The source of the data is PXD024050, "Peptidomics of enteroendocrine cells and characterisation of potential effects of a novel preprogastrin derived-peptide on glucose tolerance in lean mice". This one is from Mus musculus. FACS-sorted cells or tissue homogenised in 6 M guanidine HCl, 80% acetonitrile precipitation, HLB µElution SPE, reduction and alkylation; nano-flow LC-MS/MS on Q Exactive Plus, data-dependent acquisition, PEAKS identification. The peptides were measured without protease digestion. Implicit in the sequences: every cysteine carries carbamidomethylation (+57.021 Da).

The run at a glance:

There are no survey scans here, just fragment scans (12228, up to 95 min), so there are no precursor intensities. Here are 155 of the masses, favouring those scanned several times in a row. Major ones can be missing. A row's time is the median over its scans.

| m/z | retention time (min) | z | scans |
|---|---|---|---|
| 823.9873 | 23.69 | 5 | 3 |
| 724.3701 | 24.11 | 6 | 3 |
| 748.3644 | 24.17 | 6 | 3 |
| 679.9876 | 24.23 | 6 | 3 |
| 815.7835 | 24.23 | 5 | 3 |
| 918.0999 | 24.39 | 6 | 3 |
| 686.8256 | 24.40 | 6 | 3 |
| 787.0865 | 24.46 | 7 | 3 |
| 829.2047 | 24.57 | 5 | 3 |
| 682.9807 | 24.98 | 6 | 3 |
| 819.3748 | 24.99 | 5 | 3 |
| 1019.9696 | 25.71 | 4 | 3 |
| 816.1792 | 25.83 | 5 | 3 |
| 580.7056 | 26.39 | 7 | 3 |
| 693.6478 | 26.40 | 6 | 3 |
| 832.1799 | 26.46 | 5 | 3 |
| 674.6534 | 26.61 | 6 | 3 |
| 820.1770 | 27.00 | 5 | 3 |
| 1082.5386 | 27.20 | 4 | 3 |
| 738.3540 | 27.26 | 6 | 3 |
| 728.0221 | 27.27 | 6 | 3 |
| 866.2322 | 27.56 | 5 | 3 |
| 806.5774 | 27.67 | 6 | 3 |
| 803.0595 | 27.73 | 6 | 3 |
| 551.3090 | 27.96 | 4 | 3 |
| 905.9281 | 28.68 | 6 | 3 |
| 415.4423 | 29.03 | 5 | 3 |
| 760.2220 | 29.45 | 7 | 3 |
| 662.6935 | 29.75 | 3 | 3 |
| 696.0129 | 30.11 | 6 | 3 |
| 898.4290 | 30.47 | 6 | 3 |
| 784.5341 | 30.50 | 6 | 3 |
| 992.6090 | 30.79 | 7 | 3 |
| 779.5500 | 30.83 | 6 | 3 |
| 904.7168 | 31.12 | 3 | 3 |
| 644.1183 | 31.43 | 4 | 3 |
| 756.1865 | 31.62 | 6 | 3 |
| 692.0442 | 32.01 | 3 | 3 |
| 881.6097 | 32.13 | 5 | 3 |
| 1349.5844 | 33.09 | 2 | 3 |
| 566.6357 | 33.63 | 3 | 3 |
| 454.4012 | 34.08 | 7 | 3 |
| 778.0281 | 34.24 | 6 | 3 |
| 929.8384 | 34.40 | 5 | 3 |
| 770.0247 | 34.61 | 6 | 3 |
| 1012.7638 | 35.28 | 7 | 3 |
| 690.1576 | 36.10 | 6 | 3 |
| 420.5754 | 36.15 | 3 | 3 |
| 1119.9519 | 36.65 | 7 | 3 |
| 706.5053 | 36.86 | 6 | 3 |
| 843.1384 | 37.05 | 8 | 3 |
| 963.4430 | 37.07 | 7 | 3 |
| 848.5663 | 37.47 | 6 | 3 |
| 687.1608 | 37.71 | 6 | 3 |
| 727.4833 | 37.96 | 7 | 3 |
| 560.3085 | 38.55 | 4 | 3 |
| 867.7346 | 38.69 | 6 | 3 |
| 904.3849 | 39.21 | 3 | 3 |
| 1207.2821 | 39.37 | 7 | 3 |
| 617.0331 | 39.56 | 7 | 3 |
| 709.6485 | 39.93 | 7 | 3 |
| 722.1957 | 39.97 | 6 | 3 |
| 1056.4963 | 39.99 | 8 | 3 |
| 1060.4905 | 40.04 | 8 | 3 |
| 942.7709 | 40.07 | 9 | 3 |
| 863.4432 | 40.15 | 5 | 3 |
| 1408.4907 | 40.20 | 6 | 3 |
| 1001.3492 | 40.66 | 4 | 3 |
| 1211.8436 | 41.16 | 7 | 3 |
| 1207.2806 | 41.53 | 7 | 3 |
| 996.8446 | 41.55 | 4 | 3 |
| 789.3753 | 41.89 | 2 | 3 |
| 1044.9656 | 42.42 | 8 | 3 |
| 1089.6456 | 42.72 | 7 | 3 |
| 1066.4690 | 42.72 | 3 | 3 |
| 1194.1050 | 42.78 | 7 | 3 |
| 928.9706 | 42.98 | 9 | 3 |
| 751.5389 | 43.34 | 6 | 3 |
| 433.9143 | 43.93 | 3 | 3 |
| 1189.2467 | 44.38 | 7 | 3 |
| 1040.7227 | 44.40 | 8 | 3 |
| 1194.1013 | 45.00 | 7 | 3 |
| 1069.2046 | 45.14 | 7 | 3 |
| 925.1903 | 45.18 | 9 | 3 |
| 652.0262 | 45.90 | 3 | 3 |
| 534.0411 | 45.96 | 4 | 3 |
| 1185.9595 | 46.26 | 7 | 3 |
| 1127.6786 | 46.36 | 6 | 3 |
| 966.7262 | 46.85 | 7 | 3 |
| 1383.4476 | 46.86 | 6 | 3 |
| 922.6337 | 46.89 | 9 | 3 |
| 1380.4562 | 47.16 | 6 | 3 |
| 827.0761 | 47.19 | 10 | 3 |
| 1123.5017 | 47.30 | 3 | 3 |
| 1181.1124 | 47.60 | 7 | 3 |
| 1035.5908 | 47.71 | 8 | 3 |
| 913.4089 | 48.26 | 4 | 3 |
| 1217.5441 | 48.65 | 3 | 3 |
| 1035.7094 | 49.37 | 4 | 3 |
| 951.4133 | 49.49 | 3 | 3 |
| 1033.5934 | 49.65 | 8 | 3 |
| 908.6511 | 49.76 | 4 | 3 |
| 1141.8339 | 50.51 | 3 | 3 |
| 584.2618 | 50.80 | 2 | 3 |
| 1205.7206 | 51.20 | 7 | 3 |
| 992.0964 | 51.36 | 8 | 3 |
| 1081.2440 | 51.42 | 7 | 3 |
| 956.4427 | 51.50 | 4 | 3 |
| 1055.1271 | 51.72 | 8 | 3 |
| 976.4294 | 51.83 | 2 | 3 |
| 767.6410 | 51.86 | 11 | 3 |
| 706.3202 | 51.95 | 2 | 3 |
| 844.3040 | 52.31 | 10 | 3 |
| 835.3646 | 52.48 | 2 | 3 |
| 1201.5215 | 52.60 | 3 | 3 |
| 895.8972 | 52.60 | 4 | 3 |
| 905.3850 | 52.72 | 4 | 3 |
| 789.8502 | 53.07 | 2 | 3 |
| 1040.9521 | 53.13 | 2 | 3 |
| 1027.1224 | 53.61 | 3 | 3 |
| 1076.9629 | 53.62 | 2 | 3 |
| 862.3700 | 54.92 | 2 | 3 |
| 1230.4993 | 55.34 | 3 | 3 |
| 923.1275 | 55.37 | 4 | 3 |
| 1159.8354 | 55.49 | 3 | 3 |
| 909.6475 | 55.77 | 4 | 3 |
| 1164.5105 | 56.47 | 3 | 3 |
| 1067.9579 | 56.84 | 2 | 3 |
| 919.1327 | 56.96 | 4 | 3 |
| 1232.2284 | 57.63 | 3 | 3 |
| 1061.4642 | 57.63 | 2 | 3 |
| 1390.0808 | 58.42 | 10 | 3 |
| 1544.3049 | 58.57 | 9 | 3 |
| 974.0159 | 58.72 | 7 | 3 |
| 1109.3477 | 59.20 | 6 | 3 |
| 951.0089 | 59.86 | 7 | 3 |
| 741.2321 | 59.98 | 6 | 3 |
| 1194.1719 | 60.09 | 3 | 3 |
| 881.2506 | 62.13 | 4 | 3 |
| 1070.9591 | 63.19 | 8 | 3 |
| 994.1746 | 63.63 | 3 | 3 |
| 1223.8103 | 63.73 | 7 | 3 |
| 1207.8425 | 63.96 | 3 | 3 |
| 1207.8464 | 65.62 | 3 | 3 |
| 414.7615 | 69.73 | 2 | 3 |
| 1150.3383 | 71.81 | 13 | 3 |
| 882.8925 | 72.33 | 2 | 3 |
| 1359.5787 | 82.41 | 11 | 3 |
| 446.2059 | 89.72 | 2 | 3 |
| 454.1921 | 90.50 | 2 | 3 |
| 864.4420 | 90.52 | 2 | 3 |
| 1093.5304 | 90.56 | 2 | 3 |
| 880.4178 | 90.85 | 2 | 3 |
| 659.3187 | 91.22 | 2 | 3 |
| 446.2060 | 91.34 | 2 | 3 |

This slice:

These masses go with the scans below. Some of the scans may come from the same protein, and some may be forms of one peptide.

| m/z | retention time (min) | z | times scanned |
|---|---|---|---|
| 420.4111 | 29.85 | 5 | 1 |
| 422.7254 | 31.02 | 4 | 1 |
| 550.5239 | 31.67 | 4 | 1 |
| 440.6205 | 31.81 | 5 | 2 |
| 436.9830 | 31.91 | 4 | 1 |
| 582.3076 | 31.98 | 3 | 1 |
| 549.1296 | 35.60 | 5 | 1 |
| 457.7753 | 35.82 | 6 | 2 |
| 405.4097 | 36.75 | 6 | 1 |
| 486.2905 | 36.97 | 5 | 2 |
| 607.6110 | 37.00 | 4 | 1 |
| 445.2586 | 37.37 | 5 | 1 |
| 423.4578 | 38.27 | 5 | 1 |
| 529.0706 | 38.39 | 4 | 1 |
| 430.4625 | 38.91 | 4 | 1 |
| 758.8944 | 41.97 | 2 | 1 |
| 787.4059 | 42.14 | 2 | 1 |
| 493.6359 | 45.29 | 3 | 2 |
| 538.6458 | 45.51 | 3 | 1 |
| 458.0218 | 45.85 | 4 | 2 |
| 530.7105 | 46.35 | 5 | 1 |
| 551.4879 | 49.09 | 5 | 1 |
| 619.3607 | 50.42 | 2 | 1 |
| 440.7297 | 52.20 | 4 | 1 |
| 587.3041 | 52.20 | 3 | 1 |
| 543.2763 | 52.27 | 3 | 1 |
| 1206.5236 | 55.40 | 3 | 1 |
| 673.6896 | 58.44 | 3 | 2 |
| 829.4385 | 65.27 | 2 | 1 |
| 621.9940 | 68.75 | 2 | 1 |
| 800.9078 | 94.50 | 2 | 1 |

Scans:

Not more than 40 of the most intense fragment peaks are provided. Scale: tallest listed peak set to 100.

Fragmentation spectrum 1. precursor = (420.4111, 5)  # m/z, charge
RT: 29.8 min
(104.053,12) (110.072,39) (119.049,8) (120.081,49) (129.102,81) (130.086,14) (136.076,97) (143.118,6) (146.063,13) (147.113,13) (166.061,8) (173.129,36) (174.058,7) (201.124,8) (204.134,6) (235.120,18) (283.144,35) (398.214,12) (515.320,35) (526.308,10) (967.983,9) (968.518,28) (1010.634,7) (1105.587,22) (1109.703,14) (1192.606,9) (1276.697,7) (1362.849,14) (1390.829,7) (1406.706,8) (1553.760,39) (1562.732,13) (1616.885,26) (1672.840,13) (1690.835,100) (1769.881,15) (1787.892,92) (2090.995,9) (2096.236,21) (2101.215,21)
Matched peaks: 147.113 [y1]; 204.134 [y2]; 398.214 [y4]; 526.308 [y5]; 968.518 [y10]; 1105.587 [y11]; 1192.606 [y12]; 1406.706 [y14]; 1553.760 [y15]; 1690.835 [y16]; 1787.892 [y17]; 967.983 [y18^2+]; 129.102 [y1-18]; 130.086 [y1-17]; 1672.840 [y16-18]; 1769.881 [y17-18]; 283.144 [a2]; 235.120 [PH internal]; 110.072 [imm H]; 120.081 [imm F]; 136.076 [imm Y]
Match: YFPHFDVSHGSAQVKGHGK
Certainty: firm, 99%
Could also be: none found
From: Alpha globin 1 (Hba-a1, Q91VB8)

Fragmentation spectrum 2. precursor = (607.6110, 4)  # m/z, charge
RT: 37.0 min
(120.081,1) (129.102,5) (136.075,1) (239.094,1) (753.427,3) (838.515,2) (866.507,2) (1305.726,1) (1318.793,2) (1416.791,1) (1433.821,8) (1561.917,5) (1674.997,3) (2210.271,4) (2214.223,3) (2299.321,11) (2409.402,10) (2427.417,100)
Matched peaks: 1318.793 [y11]; 1433.821 [y12]; 1561.917 [y13]; 1674.997 [y14]; 753.427 [b6]; 866.507 [b7]; 2210.271 [b18]; 129.102 [y1-18]; 1416.791 [y12-17]; 838.515 [a7]; 2427.417 [parent]; 120.081 [imm F]
Match: PRKIEEIKDFLLTARRKDAK
Certainty: good, 90%
Could also be: none found
From: Large ribosomal subunit protein eL38 (Rpl38, Q9JJI8)

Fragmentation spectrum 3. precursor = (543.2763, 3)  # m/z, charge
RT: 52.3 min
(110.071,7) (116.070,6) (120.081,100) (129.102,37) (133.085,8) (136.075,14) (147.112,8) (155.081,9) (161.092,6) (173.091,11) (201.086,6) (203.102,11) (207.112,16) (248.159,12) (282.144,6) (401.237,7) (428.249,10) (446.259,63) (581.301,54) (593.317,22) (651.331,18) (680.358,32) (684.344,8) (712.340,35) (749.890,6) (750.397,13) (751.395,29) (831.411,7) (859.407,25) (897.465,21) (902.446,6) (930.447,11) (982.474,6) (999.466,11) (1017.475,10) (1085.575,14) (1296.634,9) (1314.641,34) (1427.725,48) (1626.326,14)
Matched peaks: 147.112 [y1]; 248.159 [y2]; 446.259 [y4]; 680.358 [y6]; 751.395 [y7]; 1314.641 [y11]; 1427.725 [y12]; 749.890 [y13^2+]; 201.086 [b2]; 129.102 [y1-18]; 116.070 [y2-17^2+]; 428.249 [y4-18]; 1296.634 [y11-18]; 581.301 [b5-18]; 712.340 [b6-18]; 859.407 [b7-18]; 930.447 [b8-18]; 1017.475 [b9-18]; 173.091 [a2]; 203.102 [TT internal]; 120.081 [imm F]
Match: EALERMFASFPTTK
Certainty: firm, 99%
Could also be: none found
From: Alpha globin 1 (Hba-a1, Q91VB8)

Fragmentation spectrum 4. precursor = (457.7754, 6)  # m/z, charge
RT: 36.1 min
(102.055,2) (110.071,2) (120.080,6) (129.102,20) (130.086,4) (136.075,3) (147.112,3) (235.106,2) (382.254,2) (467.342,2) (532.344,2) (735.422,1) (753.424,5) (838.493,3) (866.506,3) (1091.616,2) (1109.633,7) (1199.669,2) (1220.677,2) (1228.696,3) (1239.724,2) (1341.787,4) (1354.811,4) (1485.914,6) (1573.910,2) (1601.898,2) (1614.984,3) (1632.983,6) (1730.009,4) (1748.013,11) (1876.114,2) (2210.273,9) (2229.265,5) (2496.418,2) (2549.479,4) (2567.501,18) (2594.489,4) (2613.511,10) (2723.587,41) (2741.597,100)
Compared with scan 2, the neutral mass is about 314.19 Da heavier. Shared peaks include that scan's b6, b7 and b18. Shifted by that mass: that scan's y11 to 1632.983 (y14 here), y12 to 1748.013 (y15 here), y13 to 1876.114 (y16 here).
Matched peaks: 147.112 [y1]; 532.344 [y5]; 1485.914 [y13]; 1632.983 [y14]; 1748.013 [y15]; 1876.114 [y16]; 382.254 [b3]; 753.424 [b6]; 866.506 [b7]; 1109.633 [b9]; 2210.273 [b18]; 2496.418 [b21]; 129.102 [y1-18]; 130.086 [y1-17]; 1354.811 [y12-18]; 1614.984 [y14-18]; 1730.009 [y15-18]; 2229.265 [y19-18]; 1091.616 [b9-18]; 1239.724 [b21-18^2+]; 2741.597 [parent]; 102.055 [imm E]; 120.080 [imm F]
Match: PRKIEEIKDFLLTARRKDAKSVK
Certainty: good, 90%
Could also be: none found
From: Large ribosomal subunit protein eL38 (Rpl38, Q9JJI8)

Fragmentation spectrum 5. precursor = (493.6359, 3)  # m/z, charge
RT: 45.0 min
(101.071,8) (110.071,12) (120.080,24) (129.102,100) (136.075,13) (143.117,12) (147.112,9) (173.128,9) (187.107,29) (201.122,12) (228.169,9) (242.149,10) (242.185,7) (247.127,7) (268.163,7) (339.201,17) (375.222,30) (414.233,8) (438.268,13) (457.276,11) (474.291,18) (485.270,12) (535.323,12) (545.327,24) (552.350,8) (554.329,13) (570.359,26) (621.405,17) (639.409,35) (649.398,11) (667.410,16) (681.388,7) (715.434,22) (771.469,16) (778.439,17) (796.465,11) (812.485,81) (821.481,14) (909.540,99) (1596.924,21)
Matched peaks: 247.127 [y2]; 375.222 [y3]; 474.291 [y4]; 545.327 [y5]; 715.434 [y7]; 812.485 [y8]; 909.540 [y9]; 242.185 [b2]; 457.276 [b4]; 570.359 [b5]; 667.410 [b6]; 821.481 [b8]; 552.350 [b5-18]; 649.398 [b6-18]; 173.128 [SL-28 internal]; 201.122 [SL internal]; 228.169 [VK internal]; 242.149 [GLA internal]; 268.163 [PGL internal]; 339.201 [PGLA internal]; 414.233 [AVKD internal]; 438.268 [PGLAV internal]; 535.323 [PPGLAV internal]; 101.071 [imm Q]
Match: LKQSLPPGLAVKDL
Certainty: firm, 98%
Could also be: none found
From: Large ribosomal subunit protein eL38 (Rpl38, Q9JJI8)

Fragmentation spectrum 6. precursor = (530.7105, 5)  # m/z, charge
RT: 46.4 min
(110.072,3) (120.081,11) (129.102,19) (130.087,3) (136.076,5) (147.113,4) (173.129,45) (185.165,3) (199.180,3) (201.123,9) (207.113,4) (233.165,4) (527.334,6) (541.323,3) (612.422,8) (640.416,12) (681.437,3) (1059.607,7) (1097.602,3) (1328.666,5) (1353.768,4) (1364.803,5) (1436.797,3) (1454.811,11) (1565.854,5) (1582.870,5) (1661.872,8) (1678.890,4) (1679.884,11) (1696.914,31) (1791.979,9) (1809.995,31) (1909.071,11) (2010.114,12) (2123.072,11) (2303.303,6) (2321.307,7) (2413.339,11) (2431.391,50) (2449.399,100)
Matched peaks: 147.113 [y1]; 1097.602 [y8]; 1353.768 [y10]; 1454.811 [y11]; 1582.870 [y12]; 1696.914 [y13]; 1809.995 [y14]; 2010.114 [y16]; 2449.399 [y20]; 201.123 [b2]; 527.334 [b5]; 640.416 [b6]; 1909.071 [b17]; 129.102 [y1-18]; 130.087 [y1-17]; 1436.797 [y11-18]; 1565.854 [y12-17]; 1678.890 [y13-18]; 1679.884 [y13-17]; 1791.979 [y14-18]; 2431.391 [y20-18]; 173.129 [a2]; 612.422 [a6]; 120.081 [imm F]; 136.076 [imm Y]
Match: SIARVLTVINQTQKENLRKFYK
Certainty: firm, 99%
Could also be: none found
From: Large ribosomal subunit protein uL29 (Rpl35, Q6ZWV7)

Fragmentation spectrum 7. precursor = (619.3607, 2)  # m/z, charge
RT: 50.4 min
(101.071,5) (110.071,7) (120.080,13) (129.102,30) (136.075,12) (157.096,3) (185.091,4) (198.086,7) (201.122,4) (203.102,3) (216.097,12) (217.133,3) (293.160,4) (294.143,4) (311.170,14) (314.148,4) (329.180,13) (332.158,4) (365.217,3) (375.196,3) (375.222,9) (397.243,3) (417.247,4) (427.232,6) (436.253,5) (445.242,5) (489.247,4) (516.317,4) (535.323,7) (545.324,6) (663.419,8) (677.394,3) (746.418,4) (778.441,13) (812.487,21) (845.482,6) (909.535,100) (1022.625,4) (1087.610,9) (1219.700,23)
Against scan 5, the neutral mass is about 241.18 Da lighter. Shared peaks include that scan's y3, y5, y8 and y9. Shifted by that mass: that scan's b4 to 216.097 (b2 here), b5 to 329.180 (b3 here).
Matched peaks: 375.222 [y3]; 545.324 [y5]; 812.487 [y8]; 909.535 [y9]; 1022.625 [y10]; 216.097 [b2]; 329.180 [b3]; 198.086 [b2-18]; 311.170 [b3-18]; 746.418 [b8-18]; 845.482 [b9-18]; 101.071 [a1]; 201.122 [SL internal]; 365.217 [LPPG internal]; 436.253 [PPGLA internal]; 535.323 [PPGLAV internal]
Match: QSLPPGLAVKDL
Certainty: good, 90%
Could also be: none found
From: Large ribosomal subunit protein eL38 (Rpl38, Q9JJI8)

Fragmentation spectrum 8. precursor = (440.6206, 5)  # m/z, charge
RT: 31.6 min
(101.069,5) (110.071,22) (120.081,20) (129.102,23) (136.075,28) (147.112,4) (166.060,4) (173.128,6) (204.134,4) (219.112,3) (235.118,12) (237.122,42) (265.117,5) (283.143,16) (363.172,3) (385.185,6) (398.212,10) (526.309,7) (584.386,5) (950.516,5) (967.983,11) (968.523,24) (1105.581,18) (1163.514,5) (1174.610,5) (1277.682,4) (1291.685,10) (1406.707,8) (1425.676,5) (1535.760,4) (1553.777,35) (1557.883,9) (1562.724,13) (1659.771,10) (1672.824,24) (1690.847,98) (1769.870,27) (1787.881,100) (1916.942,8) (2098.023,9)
Relative to scan 1, the neutral mass is about 101.05 Da heavier. Shared peaks include scan 1's y5, y10, y11, y14, y15, y16, y17 and y18^2+.
Matched peaks: 147.112 [y1]; 204.134 [y2]; 398.212 [y4]; 526.309 [y5]; 968.523 [y10]; 1105.581 [y11]; 1291.685 [y13]; 1406.707 [y14]; 1553.777 [y15]; 1690.847 [y16]; 1787.881 [y17]; 967.983 [y18^2+]; 2098.023 [y19]; 265.117 [b2]; 129.102 [y1-18]; 950.516 [y10-18]; 1174.610 [y12-18]; 1535.760 [y15-18]; 1672.824 [y16-18]; 1769.870 [y17-18]; 1916.942 [y18-18]; 237.122 [a2]; 235.118 [PH internal]; 101.069 [imm Q]; 110.071 [imm H]; 120.081 [imm F]; 136.075 [imm Y]
Match: TYFPHFDVSHGSAQVKGHGK
Certainty: firm, 99%
Could also be: none found
From: Alpha globin 1 (Hba-a1, Q91VB8)

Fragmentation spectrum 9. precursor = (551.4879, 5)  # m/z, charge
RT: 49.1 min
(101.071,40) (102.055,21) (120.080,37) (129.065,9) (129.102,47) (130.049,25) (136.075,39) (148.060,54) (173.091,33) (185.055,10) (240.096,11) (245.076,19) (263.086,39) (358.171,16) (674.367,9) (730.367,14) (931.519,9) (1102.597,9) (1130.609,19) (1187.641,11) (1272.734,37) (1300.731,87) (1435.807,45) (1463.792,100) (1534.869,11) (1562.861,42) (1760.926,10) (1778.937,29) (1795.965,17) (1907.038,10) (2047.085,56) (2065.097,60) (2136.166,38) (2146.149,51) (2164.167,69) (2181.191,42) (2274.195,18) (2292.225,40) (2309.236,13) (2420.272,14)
Matched peaks: 148.060 [y1]; 263.086 [y2]; 358.171 [b3]; 1187.641 [b10]; 1300.731 [b11]; 1463.792 [b12]; 1562.861 [b13]; 1778.937 [b15]; 1907.038 [b16]; 2065.097 [b18]; 2164.167 [b19]; 2292.225 [b20]; 2420.272 [b21]; 130.049 [y1-18]; 245.076 [y2-18]; 1760.926 [b15-18]; 2047.085 [b18-18]; 2146.149 [b19-18]; 2274.195 [b20-18]; 1272.734 [a11]; 1435.807 [a12]; 1534.869 [a13]; 2136.166 [a19]; 101.071 [imm Q]; 102.055 [imm E]; 120.080 [imm F]; 136.075 [imm Y]
Match: NKDIRKFLDGIYVSEKGTVQQADE
Certainty: firm, 98%
Could also be: none found
From: Large ribosomal subunit protein uL6 (Rpl9, P51410)

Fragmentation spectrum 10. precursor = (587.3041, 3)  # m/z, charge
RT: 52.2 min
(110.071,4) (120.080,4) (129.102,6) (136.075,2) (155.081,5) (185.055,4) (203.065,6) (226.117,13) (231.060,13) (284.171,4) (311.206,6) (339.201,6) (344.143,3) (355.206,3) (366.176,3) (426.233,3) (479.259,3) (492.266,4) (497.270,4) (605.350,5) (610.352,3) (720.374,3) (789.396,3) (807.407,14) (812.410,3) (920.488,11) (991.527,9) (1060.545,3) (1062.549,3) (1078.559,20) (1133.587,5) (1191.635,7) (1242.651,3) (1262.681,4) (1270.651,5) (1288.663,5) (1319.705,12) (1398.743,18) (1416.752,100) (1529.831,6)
Matched peaks: 284.171 [y2]; 355.206 [y3]; 492.266 [y4]; 605.350 [y5]; 720.374 [y6]; 807.407 [y7]; 920.488 [y8]; 991.527 [y9]; 1078.559 [y10]; 1191.635 [y11]; 1262.681 [y12]; 1319.705 [y13]; 1416.752 [y14]; 1529.831 [y15]; 231.060 [b2]; 344.143 [b3]; 129.102 [y1-18]; 789.396 [y7-18]; 1060.545 [y10-18]; 1398.743 [y14-18]; 203.065 [a2]; 155.081 [PG internal]; 226.117 [PGA internal]; 339.201 [LPGA internal]; 366.176 [DLH internal]; 426.233 [PGALS internal]; 497.270 [PGALSA internal]; 110.071 [imm H]
Match: DDLPGALSALSDLHAHK
Certainty: firm, 99%
Could also be: none found
From: Alpha globin 1 (Hba-a1, Q91VB8)

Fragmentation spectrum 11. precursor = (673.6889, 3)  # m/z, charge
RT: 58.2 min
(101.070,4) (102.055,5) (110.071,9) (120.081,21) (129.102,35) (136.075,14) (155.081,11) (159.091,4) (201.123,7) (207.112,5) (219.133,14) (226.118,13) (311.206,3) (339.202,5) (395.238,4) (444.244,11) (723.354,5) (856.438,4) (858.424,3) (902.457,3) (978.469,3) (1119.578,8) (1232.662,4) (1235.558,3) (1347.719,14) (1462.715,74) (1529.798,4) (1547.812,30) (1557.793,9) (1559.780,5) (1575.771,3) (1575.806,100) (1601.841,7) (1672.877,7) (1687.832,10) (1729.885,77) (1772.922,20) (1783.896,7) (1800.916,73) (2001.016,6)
Matched peaks: 219.133 [y2]; 444.244 [y5]; 1119.578 [b12]; 1232.662 [b13]; 1347.719 [b14]; 1462.715 [b15]; 1575.806 [b16]; 1672.877 [b17]; 1729.885 [b18]; 1800.916 [b19]; 201.123 [y2-18]; 723.354 [b15-17^2+]; 1557.793 [b16-18]; 856.438 [b18-18^2+]; 1783.896 [b19-17]; 1547.812 [a16]; 1772.922 [a19]; 155.081 [PG internal]; 226.118 [PGA internal]; 339.202 [LPGA internal]; 110.071 [imm H]
Match: KVADALANAAGHLDDLPGALS
Certainty: good, 90%
Could also be: none found
From: Alpha globin 1 (Hba-a1, Q91VB8)

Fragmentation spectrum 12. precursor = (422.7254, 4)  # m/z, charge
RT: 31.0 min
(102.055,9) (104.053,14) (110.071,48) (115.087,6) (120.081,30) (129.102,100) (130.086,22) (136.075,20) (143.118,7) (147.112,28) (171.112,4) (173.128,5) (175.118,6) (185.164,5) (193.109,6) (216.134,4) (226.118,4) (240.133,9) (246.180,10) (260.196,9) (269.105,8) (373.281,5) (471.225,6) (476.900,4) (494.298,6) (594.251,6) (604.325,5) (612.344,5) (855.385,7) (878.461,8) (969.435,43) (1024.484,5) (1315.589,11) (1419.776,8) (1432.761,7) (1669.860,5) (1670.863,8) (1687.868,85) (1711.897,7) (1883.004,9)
Matched peaks: 147.112 [y1]; 260.196 [y2]; 373.281 [y3]; 1419.776 [y12]; 269.105 [b2]; 855.385 [b7]; 969.435 [b8]; 594.251 [b10^2+]; 1315.589 [b11]; 476.900 [b12^3+]; 129.102 [y1-18]; 130.086 [y1-17]; 1687.868 [parent]; 102.055 [imm E]; 104.053 [imm M]; 110.071 [imm H]
Match: HMMIRGENMSKILK
Certainty: firm, 99%
Could also be: none found
From: Asparagine--tRNA ligase, cytoplasmic (Nars1, Q8BP47)

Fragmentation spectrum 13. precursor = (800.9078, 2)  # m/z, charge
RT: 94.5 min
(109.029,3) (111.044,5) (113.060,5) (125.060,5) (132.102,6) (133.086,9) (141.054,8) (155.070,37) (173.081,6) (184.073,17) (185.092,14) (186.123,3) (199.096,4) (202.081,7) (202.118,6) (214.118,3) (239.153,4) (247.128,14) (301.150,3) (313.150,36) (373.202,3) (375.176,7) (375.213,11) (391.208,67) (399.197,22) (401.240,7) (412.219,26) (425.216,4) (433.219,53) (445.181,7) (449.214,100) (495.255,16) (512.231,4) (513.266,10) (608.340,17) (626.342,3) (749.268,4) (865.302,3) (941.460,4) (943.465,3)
Matched peaks: 132.102 [y1]; 247.128 [y2]; 185.092 [b2]; 313.150 [b3]; 412.219 [b4]; 513.266 [b5]; 941.460 [b9]; 495.255 [b5-18]; 608.340 [b6-18]; 301.150 [SNV internal]
Match: [+42.0106]-AAQVTLEDALSNVDL
Certainty: firm, 99%
Could also be: none found
From: Cytoplasmic FMR1-interacting protein 1 (Cyfip1, Q7TMB8)

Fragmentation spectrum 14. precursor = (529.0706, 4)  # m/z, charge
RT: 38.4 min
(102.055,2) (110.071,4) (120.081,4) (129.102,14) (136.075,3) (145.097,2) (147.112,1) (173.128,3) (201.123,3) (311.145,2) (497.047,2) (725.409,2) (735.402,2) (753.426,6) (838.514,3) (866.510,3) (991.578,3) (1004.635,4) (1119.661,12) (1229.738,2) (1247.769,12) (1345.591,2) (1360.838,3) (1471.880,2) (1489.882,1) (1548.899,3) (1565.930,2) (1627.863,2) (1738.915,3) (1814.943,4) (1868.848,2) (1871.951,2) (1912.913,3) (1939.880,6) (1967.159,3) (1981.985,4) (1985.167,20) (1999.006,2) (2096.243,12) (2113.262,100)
Against scan 2, this peptide measures about 314.16 Da lighter. Recurring here: that scan's b6 and b7. Shifted by that mass: that scan's y11 to 1004.635 (y8 here), y12 to 1119.661 (y9 here), y14 to 1360.838 (y11 here).
Matched peaks: 147.112 [y1]; 1004.635 [y8]; 1119.661 [y9]; 1360.838 [y11]; 1489.882 [y12]; 753.426 [b6]; 866.510 [b7]; 1967.159 [b16]; 129.102 [y1-18]; 1229.738 [y10-18]; 1471.880 [y12-18]; 838.514 [a7]; 2113.262 [parent]; 102.055 [imm E]; 120.081 [imm F]
Match: PRKIEEIKDFLLTARRK
Certainty: good, 90%
Could also be: none found
From: Large ribosomal subunit protein eL38 (Rpl38, Q9JJI8)

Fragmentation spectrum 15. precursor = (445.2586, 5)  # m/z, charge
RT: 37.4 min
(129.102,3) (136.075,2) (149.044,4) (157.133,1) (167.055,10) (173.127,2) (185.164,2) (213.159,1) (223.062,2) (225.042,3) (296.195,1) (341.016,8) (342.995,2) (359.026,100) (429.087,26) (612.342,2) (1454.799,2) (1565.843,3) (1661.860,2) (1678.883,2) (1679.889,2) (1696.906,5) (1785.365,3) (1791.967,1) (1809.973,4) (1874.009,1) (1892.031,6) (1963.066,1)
Compared with scan 6, this peptide measures about 427.26 Da lighter. Recurring here: that scan's y11, y13 and y14. Shifted by that mass: scan 6's b6 to 213.159 (b2 here).
Matched peaks: 1454.799 [y11]; 1696.906 [y13]; 1809.973 [y14]; 213.159 [b2]; 129.102 [y1-18]; 1565.843 [y12-17]; 1678.883 [y13-18]; 1679.889 [y13-17]; 1791.967 [y14-18]; 1892.031 [y15-17]; 296.195 [b3-18]; 185.164 [a2]; 136.075 [imm Y]
Match: VLTVINQTQKENLRKFYK
Certainty: tentative, 60%
Could also be: none found
From: Large ribosomal subunit protein uL29 (Rpl35, Q6ZWV7), if the peptide is right

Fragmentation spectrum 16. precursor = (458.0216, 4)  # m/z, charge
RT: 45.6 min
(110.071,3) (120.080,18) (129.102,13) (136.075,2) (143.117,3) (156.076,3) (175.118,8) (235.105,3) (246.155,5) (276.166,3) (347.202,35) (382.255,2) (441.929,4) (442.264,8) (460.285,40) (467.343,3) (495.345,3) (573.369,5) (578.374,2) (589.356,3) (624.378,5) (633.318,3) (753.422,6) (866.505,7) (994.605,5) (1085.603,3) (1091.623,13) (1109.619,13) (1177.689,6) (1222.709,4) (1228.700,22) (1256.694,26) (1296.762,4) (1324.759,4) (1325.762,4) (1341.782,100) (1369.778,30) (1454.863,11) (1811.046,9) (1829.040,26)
Against scan 4, this peptide measures about 912.55 Da lighter. Recurring here: scan 4's b3, b6, b7 and b9. Moved by the same mass: that scan's y13 to 573.369 (y5 here).
Matched peaks: 175.118 [y1]; 246.155 [y2]; 347.202 [y3]; 460.285 [y4]; 573.369 [y5]; 382.255 [b3]; 624.378 [b5]; 753.422 [b6]; 866.505 [b7]; 994.605 [b8]; 1109.619 [b9]; 1256.694 [b10]; 1369.778 [b11]; 1091.623 [b9-18]; 1228.700 [a10]; 1341.782 [a11]; 120.080 [imm F]
Match: PRKIEEIKDFLLTAR
Certainty: firm, 99%
Could also be: none found
From: Large ribosomal subunit protein eL38 (Rpl38, Q9JJI8)

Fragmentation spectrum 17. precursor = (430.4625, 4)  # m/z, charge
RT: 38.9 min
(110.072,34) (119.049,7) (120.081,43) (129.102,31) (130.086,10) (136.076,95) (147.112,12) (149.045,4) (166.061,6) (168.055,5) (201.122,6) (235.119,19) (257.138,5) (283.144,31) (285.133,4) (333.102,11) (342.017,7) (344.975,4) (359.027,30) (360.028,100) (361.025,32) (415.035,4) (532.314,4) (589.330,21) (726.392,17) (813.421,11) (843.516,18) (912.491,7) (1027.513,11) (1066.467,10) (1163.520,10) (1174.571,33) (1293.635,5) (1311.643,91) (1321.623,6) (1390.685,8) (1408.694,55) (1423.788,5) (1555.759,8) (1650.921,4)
Against scan 1, the neutral mass is about 379.20 Da lighter. Recurring here: scan 1's y1. Shifted by that mass: that scan's y10 to 589.330 (y6 here), y11 to 726.392 (y7 here), y12 to 813.421 (y8 here), y14 to 1027.513 (y10 here), y15 to 1174.571 (y11 here).
Matched peaks: 147.112 [y1]; 532.314 [y5]; 589.330 [y6]; 726.392 [y7]; 813.421 [y8]; 912.491 [y9]; 1027.513 [y10]; 1174.571 [y11]; 1311.643 [y12]; 1408.694 [y13]; 1555.759 [y14]; 129.102 [y1-18]; 130.086 [y1-17]; 1293.635 [y12-18]; 1390.685 [y13-18]; 283.144 [a2]; 235.119 [PH internal]; 257.138 [HF-28 internal]; 285.133 [HF internal]; 110.072 [imm H]; 120.081 [imm F]; 136.076 [imm Y]
Match: YFPHFDVSHGSAQVK
Certainty: firm, 99%
Could also be: none found
From: Alpha globin 1 (Hba-a1, Q91VB8)

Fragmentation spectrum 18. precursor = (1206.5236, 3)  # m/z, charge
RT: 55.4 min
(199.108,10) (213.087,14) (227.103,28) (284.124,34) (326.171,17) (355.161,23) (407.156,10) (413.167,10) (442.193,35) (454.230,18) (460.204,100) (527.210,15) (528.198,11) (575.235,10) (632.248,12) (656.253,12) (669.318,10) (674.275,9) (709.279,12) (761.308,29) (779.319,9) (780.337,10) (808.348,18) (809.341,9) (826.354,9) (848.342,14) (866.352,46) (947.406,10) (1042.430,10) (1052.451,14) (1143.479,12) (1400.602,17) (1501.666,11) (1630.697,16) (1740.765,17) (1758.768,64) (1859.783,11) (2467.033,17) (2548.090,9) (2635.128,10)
Matched peaks: none
Match: unidentified

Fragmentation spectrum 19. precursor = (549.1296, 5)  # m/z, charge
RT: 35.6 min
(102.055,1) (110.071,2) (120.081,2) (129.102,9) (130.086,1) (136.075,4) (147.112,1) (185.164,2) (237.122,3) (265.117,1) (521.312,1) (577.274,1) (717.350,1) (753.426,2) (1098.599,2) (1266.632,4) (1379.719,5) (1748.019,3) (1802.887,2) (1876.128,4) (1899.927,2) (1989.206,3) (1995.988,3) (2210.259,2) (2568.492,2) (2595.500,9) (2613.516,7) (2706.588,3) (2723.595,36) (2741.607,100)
Same neutral mass as scan 4, in a different charge state and at about the same time. Shared peaks include scan 4's b6, b18, y1, y15 and y16.
Matched peaks: 147.112 [y1]; 1748.019 [y15]; 1876.128 [y16]; 1989.206 [y17]; 753.426 [b6]; 2210.259 [b18]; 2595.500 [b22]; 129.102 [y1-18]; 130.086 [y1-17]; 2741.607 [parent]; 102.055 [imm E]; 120.081 [imm F]
Match: PRKIEEIKDFLLTARRKDAKSVK
Certainty: tentative, 60%
Could also be: none found
From: Large ribosomal subunit protein eL38 (Rpl38, Q9JJI8), if the peptide is right

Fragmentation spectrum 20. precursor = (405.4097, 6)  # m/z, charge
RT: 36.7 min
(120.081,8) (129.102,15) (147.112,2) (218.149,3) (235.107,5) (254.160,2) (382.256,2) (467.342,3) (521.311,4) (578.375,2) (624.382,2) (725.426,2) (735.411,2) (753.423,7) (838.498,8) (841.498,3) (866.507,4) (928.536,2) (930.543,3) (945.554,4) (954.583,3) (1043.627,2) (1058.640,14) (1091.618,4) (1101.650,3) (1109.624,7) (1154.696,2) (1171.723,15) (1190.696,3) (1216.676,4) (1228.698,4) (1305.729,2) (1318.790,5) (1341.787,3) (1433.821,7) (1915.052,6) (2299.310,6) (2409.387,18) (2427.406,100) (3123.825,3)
The same neutral mass as scan 2, in a different charge state and at about the same time. The peaks in common include scan 2's b6, b7, y11 and y12.
Matched peaks: 147.112 [y1]; 218.149 [y2]; 945.554 [y8]; 1058.640 [y9]; 1171.723 [y10]; 1318.790 [y11]; 1433.821 [y12]; 521.311 [y13^3+]; 725.426 [y18^3+]; 254.160 [b2]; 382.256 [b3]; 624.382 [b5]; 753.423 [b6]; 866.507 [b7]; 1109.624 [b9]; 129.102 [y1-18]; 928.536 [y8-17]; 1154.696 [y10-17]; 1915.052 [y16-18]; 735.411 [b6-18]; 1091.618 [b9-18]; 2427.406 [parent]; 120.081 [imm F]
Match: PRKIEEIKDFLLTARRKDAK
Certainty: firm, 99%
Could also be: none found
From: Large ribosomal subunit protein eL38 (Rpl38, Q9JJI8)

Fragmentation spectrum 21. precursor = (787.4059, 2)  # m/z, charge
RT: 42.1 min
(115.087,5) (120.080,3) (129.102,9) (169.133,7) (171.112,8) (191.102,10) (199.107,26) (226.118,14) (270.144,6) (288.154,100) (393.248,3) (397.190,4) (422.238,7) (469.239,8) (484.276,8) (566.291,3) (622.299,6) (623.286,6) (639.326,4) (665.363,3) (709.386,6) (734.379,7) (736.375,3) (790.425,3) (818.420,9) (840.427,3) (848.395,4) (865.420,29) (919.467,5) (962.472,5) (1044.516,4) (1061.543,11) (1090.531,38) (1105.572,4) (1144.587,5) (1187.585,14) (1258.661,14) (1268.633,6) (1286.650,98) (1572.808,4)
Matched peaks: 191.102 [y2]; 288.154 [y3]; 484.276 [y5]; 709.386 [y7]; 840.427 [y8]; 1105.572 [y11]; 469.239 [b5]; 566.291 [b6]; 734.379 [b8]; 865.420 [b9]; 962.472 [b10]; 1090.531 [b11]; 1187.585 [b12]; 1286.650 [b13]; 270.144 [y3-18]; 226.118 [b3-17]; 848.395 [b9-17]; 1268.633 [b13-18]; 1258.661 [a13]; 171.112 [PT-28 internal]; 199.107 [PT internal]; 397.190 [PPAM internal]; 422.238 [PQPV internal]; 622.299 [PPAMPQ internal]; 623.286 [PEPPAM internal]
Match: GGKPEPPAMPQPVPTA
Certainty: firm, 99%
Could also be: none found
From: Small ribosomal subunit protein uS3 (Rps3, P62908)

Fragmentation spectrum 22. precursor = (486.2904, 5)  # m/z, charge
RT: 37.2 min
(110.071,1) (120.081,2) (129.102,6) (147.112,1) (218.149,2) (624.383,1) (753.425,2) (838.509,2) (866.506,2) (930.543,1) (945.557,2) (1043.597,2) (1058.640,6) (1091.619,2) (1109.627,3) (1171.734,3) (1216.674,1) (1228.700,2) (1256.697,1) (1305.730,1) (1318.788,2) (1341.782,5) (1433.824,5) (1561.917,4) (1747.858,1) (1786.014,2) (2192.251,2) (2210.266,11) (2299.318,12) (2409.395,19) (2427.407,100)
The same neutral mass as scan 2, in a different charge state and at about the same time. The peaks in common include scan 2's b6, b7, b18, y11, y12 and y13.
Matched peaks: 147.112 [y1]; 218.149 [y2]; 945.557 [y8]; 1058.640 [y9]; 1171.734 [y10]; 1318.788 [y11]; 1433.824 [y12]; 1561.917 [y13]; 624.383 [b5]; 753.425 [b6]; 866.506 [b7]; 1109.627 [b9]; 1256.697 [b10]; 2210.266 [b18]; 129.102 [y1-18]; 1786.014 [y15-18]; 1091.619 [b9-18]; 2192.251 [b18-18]; 838.509 [a7]; 1228.700 [a10]; 2427.407 [parent]; 120.081 [imm F]
Match: PRKIEEIKDFLLTARRKDAK
Certainty: firm, 99%
Could also be: none found
From: Large ribosomal subunit protein eL38 (Rpl38, Q9JJI8)

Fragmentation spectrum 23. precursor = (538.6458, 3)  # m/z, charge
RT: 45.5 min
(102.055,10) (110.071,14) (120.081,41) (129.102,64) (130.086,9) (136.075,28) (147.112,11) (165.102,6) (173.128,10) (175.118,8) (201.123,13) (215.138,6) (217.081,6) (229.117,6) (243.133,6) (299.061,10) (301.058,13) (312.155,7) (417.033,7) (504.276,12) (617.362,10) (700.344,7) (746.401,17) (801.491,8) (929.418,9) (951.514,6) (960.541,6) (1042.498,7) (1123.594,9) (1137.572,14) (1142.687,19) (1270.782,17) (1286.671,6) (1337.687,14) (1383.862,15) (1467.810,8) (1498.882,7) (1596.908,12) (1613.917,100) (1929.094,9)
Matched peaks: 147.112 [y1]; 801.491 [y7]; 1142.687 [y10]; 1270.782 [y11]; 1383.862 [y12]; 1498.882 [y13]; 700.344 [b6]; 1467.810 [b13]; 129.102 [y1-18]; 130.086 [y1-17]; 201.123 [y2-17]; 1123.594 [b10-18]; 1613.917 [parent]; 102.055 [imm E]
Match: DDLKVELSQLRVAK
Certainty: firm, 99%
Could also be: none found
From: Large ribosomal subunit protein uL29 (Rpl35, Q6ZWV7)

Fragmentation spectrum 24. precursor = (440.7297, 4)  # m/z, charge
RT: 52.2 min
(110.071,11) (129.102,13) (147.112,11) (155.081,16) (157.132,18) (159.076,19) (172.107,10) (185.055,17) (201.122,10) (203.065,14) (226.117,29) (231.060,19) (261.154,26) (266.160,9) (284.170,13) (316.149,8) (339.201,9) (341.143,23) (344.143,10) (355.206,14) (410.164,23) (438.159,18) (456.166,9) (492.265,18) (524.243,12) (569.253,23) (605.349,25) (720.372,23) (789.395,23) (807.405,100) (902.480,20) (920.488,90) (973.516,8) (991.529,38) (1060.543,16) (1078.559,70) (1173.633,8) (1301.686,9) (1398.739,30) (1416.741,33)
Same neutral mass as scan 10, at another charge and at about the same time. Shared peaks include that scan's y4, y5, y6, y7, y8, y9, y10 and y14.
Matched peaks: 147.112 [y1]; 284.170 [y2]; 355.206 [y3]; 492.265 [y4]; 605.349 [y5]; 720.372 [y6]; 807.405 [y7]; 920.488 [y8]; 991.529 [y9]; 1078.559 [y10]; 1416.741 [y14]; 231.060 [b2]; 344.143 [b3]; 569.253 [b6]; 129.102 [y1-18]; 266.160 [y2-18]; 789.395 [y7-18]; 902.480 [y8-18]; 973.516 [y9-18]; 1060.543 [y10-18]; 1173.633 [y11-18]; 1301.686 [y13-18]; 1398.739 [y14-18]; 203.065 [a2]; 316.149 [a3]; 155.081 [PG internal]; 159.076 [SA internal]; 201.122 [LS internal]; 226.117 [PGA internal]; 339.201 [LPGA internal]; 110.071 [imm H]
Match: DDLPGALSALSDLHAHK
Certainty: firm, 99%
Could also be: none found
From: Alpha globin 1 (Hba-a1, Q91VB8)

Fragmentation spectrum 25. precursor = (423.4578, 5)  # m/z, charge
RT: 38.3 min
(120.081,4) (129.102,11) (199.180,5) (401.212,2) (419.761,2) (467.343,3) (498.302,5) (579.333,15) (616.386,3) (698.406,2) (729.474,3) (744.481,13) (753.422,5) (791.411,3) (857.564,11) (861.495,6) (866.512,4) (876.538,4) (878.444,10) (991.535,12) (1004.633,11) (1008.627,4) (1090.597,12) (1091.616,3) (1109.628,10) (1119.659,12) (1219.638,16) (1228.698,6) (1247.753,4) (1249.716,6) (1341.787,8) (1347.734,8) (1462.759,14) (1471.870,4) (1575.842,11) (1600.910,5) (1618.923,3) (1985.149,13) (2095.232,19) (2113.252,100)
Same neutral mass as scan 14, in a different charge state and at about the same time. Shared peaks include scan 14's b6, b7, y8 and y9.
Matched peaks: 744.481 [y6]; 857.564 [y7]; 1004.633 [y8]; 1119.659 [y9]; 1247.753 [y10]; 1618.923 [y13]; 753.422 [b6]; 866.512 [b7]; 1109.628 [b9]; 129.102 [y1-18]; 1471.870 [y12-18]; 1600.910 [y13-18]; 1091.616 [b9-18]; 2113.252 [parent]; 120.081 [imm F]
Match: PRKIEEIKDFLLTARRK
Certainty: firm, 99%
Could also be: none found
From: Large ribosomal subunit protein eL38 (Rpl38, Q9JJI8)

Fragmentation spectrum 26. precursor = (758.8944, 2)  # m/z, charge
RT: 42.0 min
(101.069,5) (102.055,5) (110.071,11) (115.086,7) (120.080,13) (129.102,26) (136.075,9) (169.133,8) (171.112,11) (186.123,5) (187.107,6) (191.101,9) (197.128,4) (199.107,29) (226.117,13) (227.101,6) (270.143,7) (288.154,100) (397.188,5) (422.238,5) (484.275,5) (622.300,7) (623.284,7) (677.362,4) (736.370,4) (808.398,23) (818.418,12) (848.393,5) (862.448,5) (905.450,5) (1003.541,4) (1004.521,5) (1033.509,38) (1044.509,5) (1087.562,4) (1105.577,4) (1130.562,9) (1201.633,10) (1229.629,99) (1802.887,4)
Relative to scan 21, this peptide measures about 57.02 Da lighter. Recurring here: that scan's y2, y3 and y5. Shifted by that mass: that scan's b8 to 677.362 (b7 here), b9 to 808.398 (b8 here), b10 to 905.450 (b9 here), b11 to 1033.509 (b10 here), b12 to 1130.562 (b11 here).
Matched peaks: 191.101 [y2]; 288.154 [y3]; 484.275 [y5]; 186.123 [b2]; 677.362 [b7]; 808.398 [b8]; 905.450 [b9]; 1033.509 [b10]; 1130.562 [b11]; 1229.629 [b12]; 270.143 [y3-18]; 1087.562 [y11-18]; 1201.633 [a12]; 169.133 [PV-28 internal]; 171.112 [PT-28 internal]; 197.128 [PV internal]; 199.107 [PT internal]; 226.117 [PQ internal]; 227.101 [PE internal]; 397.188 [PPAM internal]; 422.238 [PQPV internal]; 622.300 [PPAMPQ internal]; 623.284 [PEPPAM internal]; 101.069 [imm Q]; 102.055 [imm E]
Match: GKPEPPAMPQPVPTA
Certainty: firm, 99%
Could also be: none found
From: Small ribosomal subunit protein uS3 (Rps3, P62908)

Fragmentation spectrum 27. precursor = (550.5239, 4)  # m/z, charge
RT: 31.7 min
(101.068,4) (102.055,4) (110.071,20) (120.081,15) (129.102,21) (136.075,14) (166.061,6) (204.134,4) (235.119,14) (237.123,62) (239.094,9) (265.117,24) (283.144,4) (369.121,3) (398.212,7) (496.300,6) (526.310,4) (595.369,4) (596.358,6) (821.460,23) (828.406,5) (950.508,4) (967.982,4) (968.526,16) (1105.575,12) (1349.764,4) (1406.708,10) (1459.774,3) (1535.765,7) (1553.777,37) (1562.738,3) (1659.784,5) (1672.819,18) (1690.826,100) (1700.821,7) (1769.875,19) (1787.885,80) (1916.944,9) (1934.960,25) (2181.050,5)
The same neutral mass as scan 8, in a different charge state and at about the same time. Shared peaks include that scan's y5, y10, y11, y14, y15, y16, y17 and y18^2+.
Matched peaks: 204.134 [y2]; 398.212 [y4]; 526.310 [y5]; 968.526 [y10]; 1105.575 [y11]; 1406.708 [y14]; 1553.777 [y15]; 1690.826 [y16]; 1787.885 [y17]; 1934.960 [y18]; 967.982 [y18^2+]; 265.117 [b2]; 129.102 [y1-18]; 950.508 [y10-18]; 1535.765 [y15-18]; 1672.819 [y16-18]; 1769.875 [y17-18]; 1916.944 [y18-18]; 237.123 [a2]; 235.119 [PH internal]; 110.071 [imm H]; 120.081 [imm F]; 136.075 [imm Y]
Match: TYFPHFDVSHGSAQVKGHGK
Certainty: firm, 99%
Could also be: none found
From: Alpha globin 1 (Hba-a1, Q91VB8)

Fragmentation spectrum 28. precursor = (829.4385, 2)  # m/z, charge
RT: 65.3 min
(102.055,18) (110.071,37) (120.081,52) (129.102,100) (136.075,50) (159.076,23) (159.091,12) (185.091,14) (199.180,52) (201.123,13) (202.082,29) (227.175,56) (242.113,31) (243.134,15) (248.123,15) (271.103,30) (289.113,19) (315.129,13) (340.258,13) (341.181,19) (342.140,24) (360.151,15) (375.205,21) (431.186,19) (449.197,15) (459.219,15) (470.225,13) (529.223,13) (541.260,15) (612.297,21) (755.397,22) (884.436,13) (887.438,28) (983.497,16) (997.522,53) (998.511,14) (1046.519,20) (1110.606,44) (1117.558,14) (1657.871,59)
Matched peaks: 248.123 [y3]; 449.197 [y5]; 227.175 [b2]; 340.258 [b3]; 755.397 [b7]; 997.522 [b9]; 1110.606 [b10]; 431.186 [y5-18]; 199.180 [a2]; 271.103 [SNS-18 internal]; 289.113 [SNS internal]; 360.151 [SNSA internal]; 102.055 [imm E]
Match: LILEGNDIELVSNSAA
Certainty: good, 90%
Could also be: none found
From: Large ribosomal subunit protein uL6 (Rpl9, P51410)

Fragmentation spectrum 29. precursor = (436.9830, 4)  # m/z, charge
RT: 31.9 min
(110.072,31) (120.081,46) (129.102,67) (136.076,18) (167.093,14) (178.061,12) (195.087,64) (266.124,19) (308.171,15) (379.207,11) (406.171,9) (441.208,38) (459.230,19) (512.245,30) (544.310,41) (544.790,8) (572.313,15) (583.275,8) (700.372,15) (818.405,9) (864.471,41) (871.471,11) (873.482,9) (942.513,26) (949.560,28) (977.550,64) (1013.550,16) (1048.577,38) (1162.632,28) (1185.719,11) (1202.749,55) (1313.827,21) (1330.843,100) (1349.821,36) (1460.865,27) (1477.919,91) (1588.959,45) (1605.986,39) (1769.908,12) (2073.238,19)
Matched peaks: 441.208 [y4]; 512.245 [y5]; 195.087 [b2]; 864.471 [b9]; 977.550 [b10]; 1048.577 [b11]; 1162.632 [b12]; 167.093 [a2]; 949.560 [a10]; 266.124 [AGH internal]; 308.171 [GHL internal]; 379.207 [AGHL internal]; 110.072 [imm H]
Match: GHGKKVADALANAAGHLD
Certainty: good, 90%
Could also be: none found
From: Alpha globin 1 (Hba-a1, Q91VB8)

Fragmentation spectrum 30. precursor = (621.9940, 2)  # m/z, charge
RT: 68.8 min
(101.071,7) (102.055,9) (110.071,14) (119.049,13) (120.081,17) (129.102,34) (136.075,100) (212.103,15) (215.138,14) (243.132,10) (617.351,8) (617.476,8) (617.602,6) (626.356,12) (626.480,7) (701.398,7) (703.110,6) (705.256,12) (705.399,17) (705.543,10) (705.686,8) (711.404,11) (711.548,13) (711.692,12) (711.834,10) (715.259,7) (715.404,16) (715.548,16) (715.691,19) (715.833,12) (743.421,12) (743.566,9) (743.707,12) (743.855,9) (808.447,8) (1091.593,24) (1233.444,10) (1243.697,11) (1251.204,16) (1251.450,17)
Matched peaks: none
Match: unassigned

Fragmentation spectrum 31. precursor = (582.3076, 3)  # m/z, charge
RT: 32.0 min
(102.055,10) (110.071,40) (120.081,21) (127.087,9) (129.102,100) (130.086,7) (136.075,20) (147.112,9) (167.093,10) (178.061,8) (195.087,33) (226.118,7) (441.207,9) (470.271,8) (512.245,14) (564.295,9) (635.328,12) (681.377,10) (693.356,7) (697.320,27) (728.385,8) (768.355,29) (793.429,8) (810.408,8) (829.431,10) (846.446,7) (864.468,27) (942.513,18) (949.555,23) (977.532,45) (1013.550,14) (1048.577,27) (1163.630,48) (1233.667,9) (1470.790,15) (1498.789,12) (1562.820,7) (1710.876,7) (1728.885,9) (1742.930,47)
The same neutral mass as scan 29, in a different charge state and at about the same time. Shared peaks include that scan's b2, b9, b11, y4 and y5.
Matched peaks: 441.207 [y4]; 512.245 [y5]; 697.320 [y7]; 768.355 [y8]; 195.087 [b2]; 793.429 [b8]; 864.468 [b9]; 1048.577 [b11]; 1233.667 [b13]; 681.377 [b15^2+]; 1498.789 [b16]; 846.446 [b9-18]; 167.093 [a2]; 1470.790 [a16]; 110.071 [imm H]
Match: GHGKKVADALANAAGHLD
Certainty: firm, 99%
Could also be: none found
From: Alpha globin 1 (Hba-a1, Q91VB8)

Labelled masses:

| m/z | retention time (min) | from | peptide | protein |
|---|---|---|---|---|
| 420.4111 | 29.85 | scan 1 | YFPHFDVSHGSAQVKGHGK | Hba-a1 |
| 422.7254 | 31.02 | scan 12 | HMMIRGENMSKILK | Nars1 |
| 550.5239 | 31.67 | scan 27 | TYFPHFDVSHGSAQVKGHGK | Hba-a1 |
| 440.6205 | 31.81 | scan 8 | TYFPHFDVSHGSAQVKGHGK | Hba-a1 |
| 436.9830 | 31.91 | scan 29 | GHGKKVADALANAAGHLD | Hba-a1 |
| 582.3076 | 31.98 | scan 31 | GHGKKVADALANAAGHLD | Hba-a1 |
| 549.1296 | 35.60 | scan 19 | PRKIEEIKDFLLTARRKDAKSVK (uncertain) | Rpl38, if the peptide is right |
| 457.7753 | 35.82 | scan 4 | PRKIEEIKDFLLTARRKDAKSVK | Rpl38 |
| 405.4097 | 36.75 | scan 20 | PRKIEEIKDFLLTARRKDAK | Rpl38 |
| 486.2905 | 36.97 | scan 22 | PRKIEEIKDFLLTARRKDAK | Rpl38 |
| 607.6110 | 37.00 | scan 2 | PRKIEEIKDFLLTARRKDAK | Rpl38 |
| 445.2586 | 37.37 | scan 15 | VLTVINQTQKENLRKFYK (uncertain) | Rpl35, if the peptide is right |
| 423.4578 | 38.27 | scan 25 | PRKIEEIKDFLLTARRK | Rpl38 |
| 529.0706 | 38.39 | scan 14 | PRKIEEIKDFLLTARRK | Rpl38 |
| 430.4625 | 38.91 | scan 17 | YFPHFDVSHGSAQVK | Hba-a1 |
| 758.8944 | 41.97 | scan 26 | GKPEPPAMPQPVPTA | Rps3 |
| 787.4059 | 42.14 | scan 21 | GGKPEPPAMPQPVPTA | Rps3 |
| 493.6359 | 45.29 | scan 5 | LKQSLPPGLAVKDL | Rpl38 |
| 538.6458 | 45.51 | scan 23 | DDLKVELSQLRVAK | Rpl35 |
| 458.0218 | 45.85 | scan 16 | PRKIEEIKDFLLTAR | Rpl38 |
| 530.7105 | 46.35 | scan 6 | SIARVLTVINQTQKENLRKFYK | Rpl35 |
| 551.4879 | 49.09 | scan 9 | NKDIRKFLDGIYVSEKGTVQQADE | Rpl9 |
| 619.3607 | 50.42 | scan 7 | QSLPPGLAVKDL | Rpl38 |
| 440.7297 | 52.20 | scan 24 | DDLPGALSALSDLHAHK | Hba-a1 |
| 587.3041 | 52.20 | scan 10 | DDLPGALSALSDLHAHK | Hba-a1 |
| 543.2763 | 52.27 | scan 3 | EALERMFASFPTTK | Hba-a1 |
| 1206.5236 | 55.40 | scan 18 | unassigned | - |
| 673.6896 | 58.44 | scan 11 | KVADALANAAGHLDDLPGALS | Hba-a1 |
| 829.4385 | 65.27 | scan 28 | LILEGNDIELVSNSAA | Rpl9 |
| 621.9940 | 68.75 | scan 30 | unassigned | - |
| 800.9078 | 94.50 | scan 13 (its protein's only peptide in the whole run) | [+42.0106]-AAQVTLEDALSNVDL | Cyfip1 (rests on one peptide) |

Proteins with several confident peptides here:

- Scans 1, 3, 8, 10, 11, 17, 24, 27, 29 and 31: 7 peptides of Alpha globin 1 (Hba-a1, Q91VB8). These scans cover residues 28-91 of its 142 residues.
- Scans 2, 4, 5, 7, 14, 16, 20, 22 and 25: 6 peptides of Large ribosomal subunit protein eL38 (Rpl38, Q9JJI8). These scans cover residues 2-24 and 56-69 of its 70 residues. Scan 19 may belong here too.
- Scans 6 and 23: 2 peptides of Large ribosomal subunit protein uL29 (Rpl35, Q6ZWV7). These scans cover residues 22-35 and 53-74 of its 123 residues. Scan 15 may belong here too.
- Scans 9 and 28: 2 peptides of Large ribosomal subunit protein uL6 (Rpl9, P51410). These scans cover residues 144-159 and 169-192 of its 192 residues.
- Scans 21 and 26: 2 peptides of Small ribosomal subunit protein uS3 (Rps3, P62908). These scans cover residues 228-243 of its 243 residues.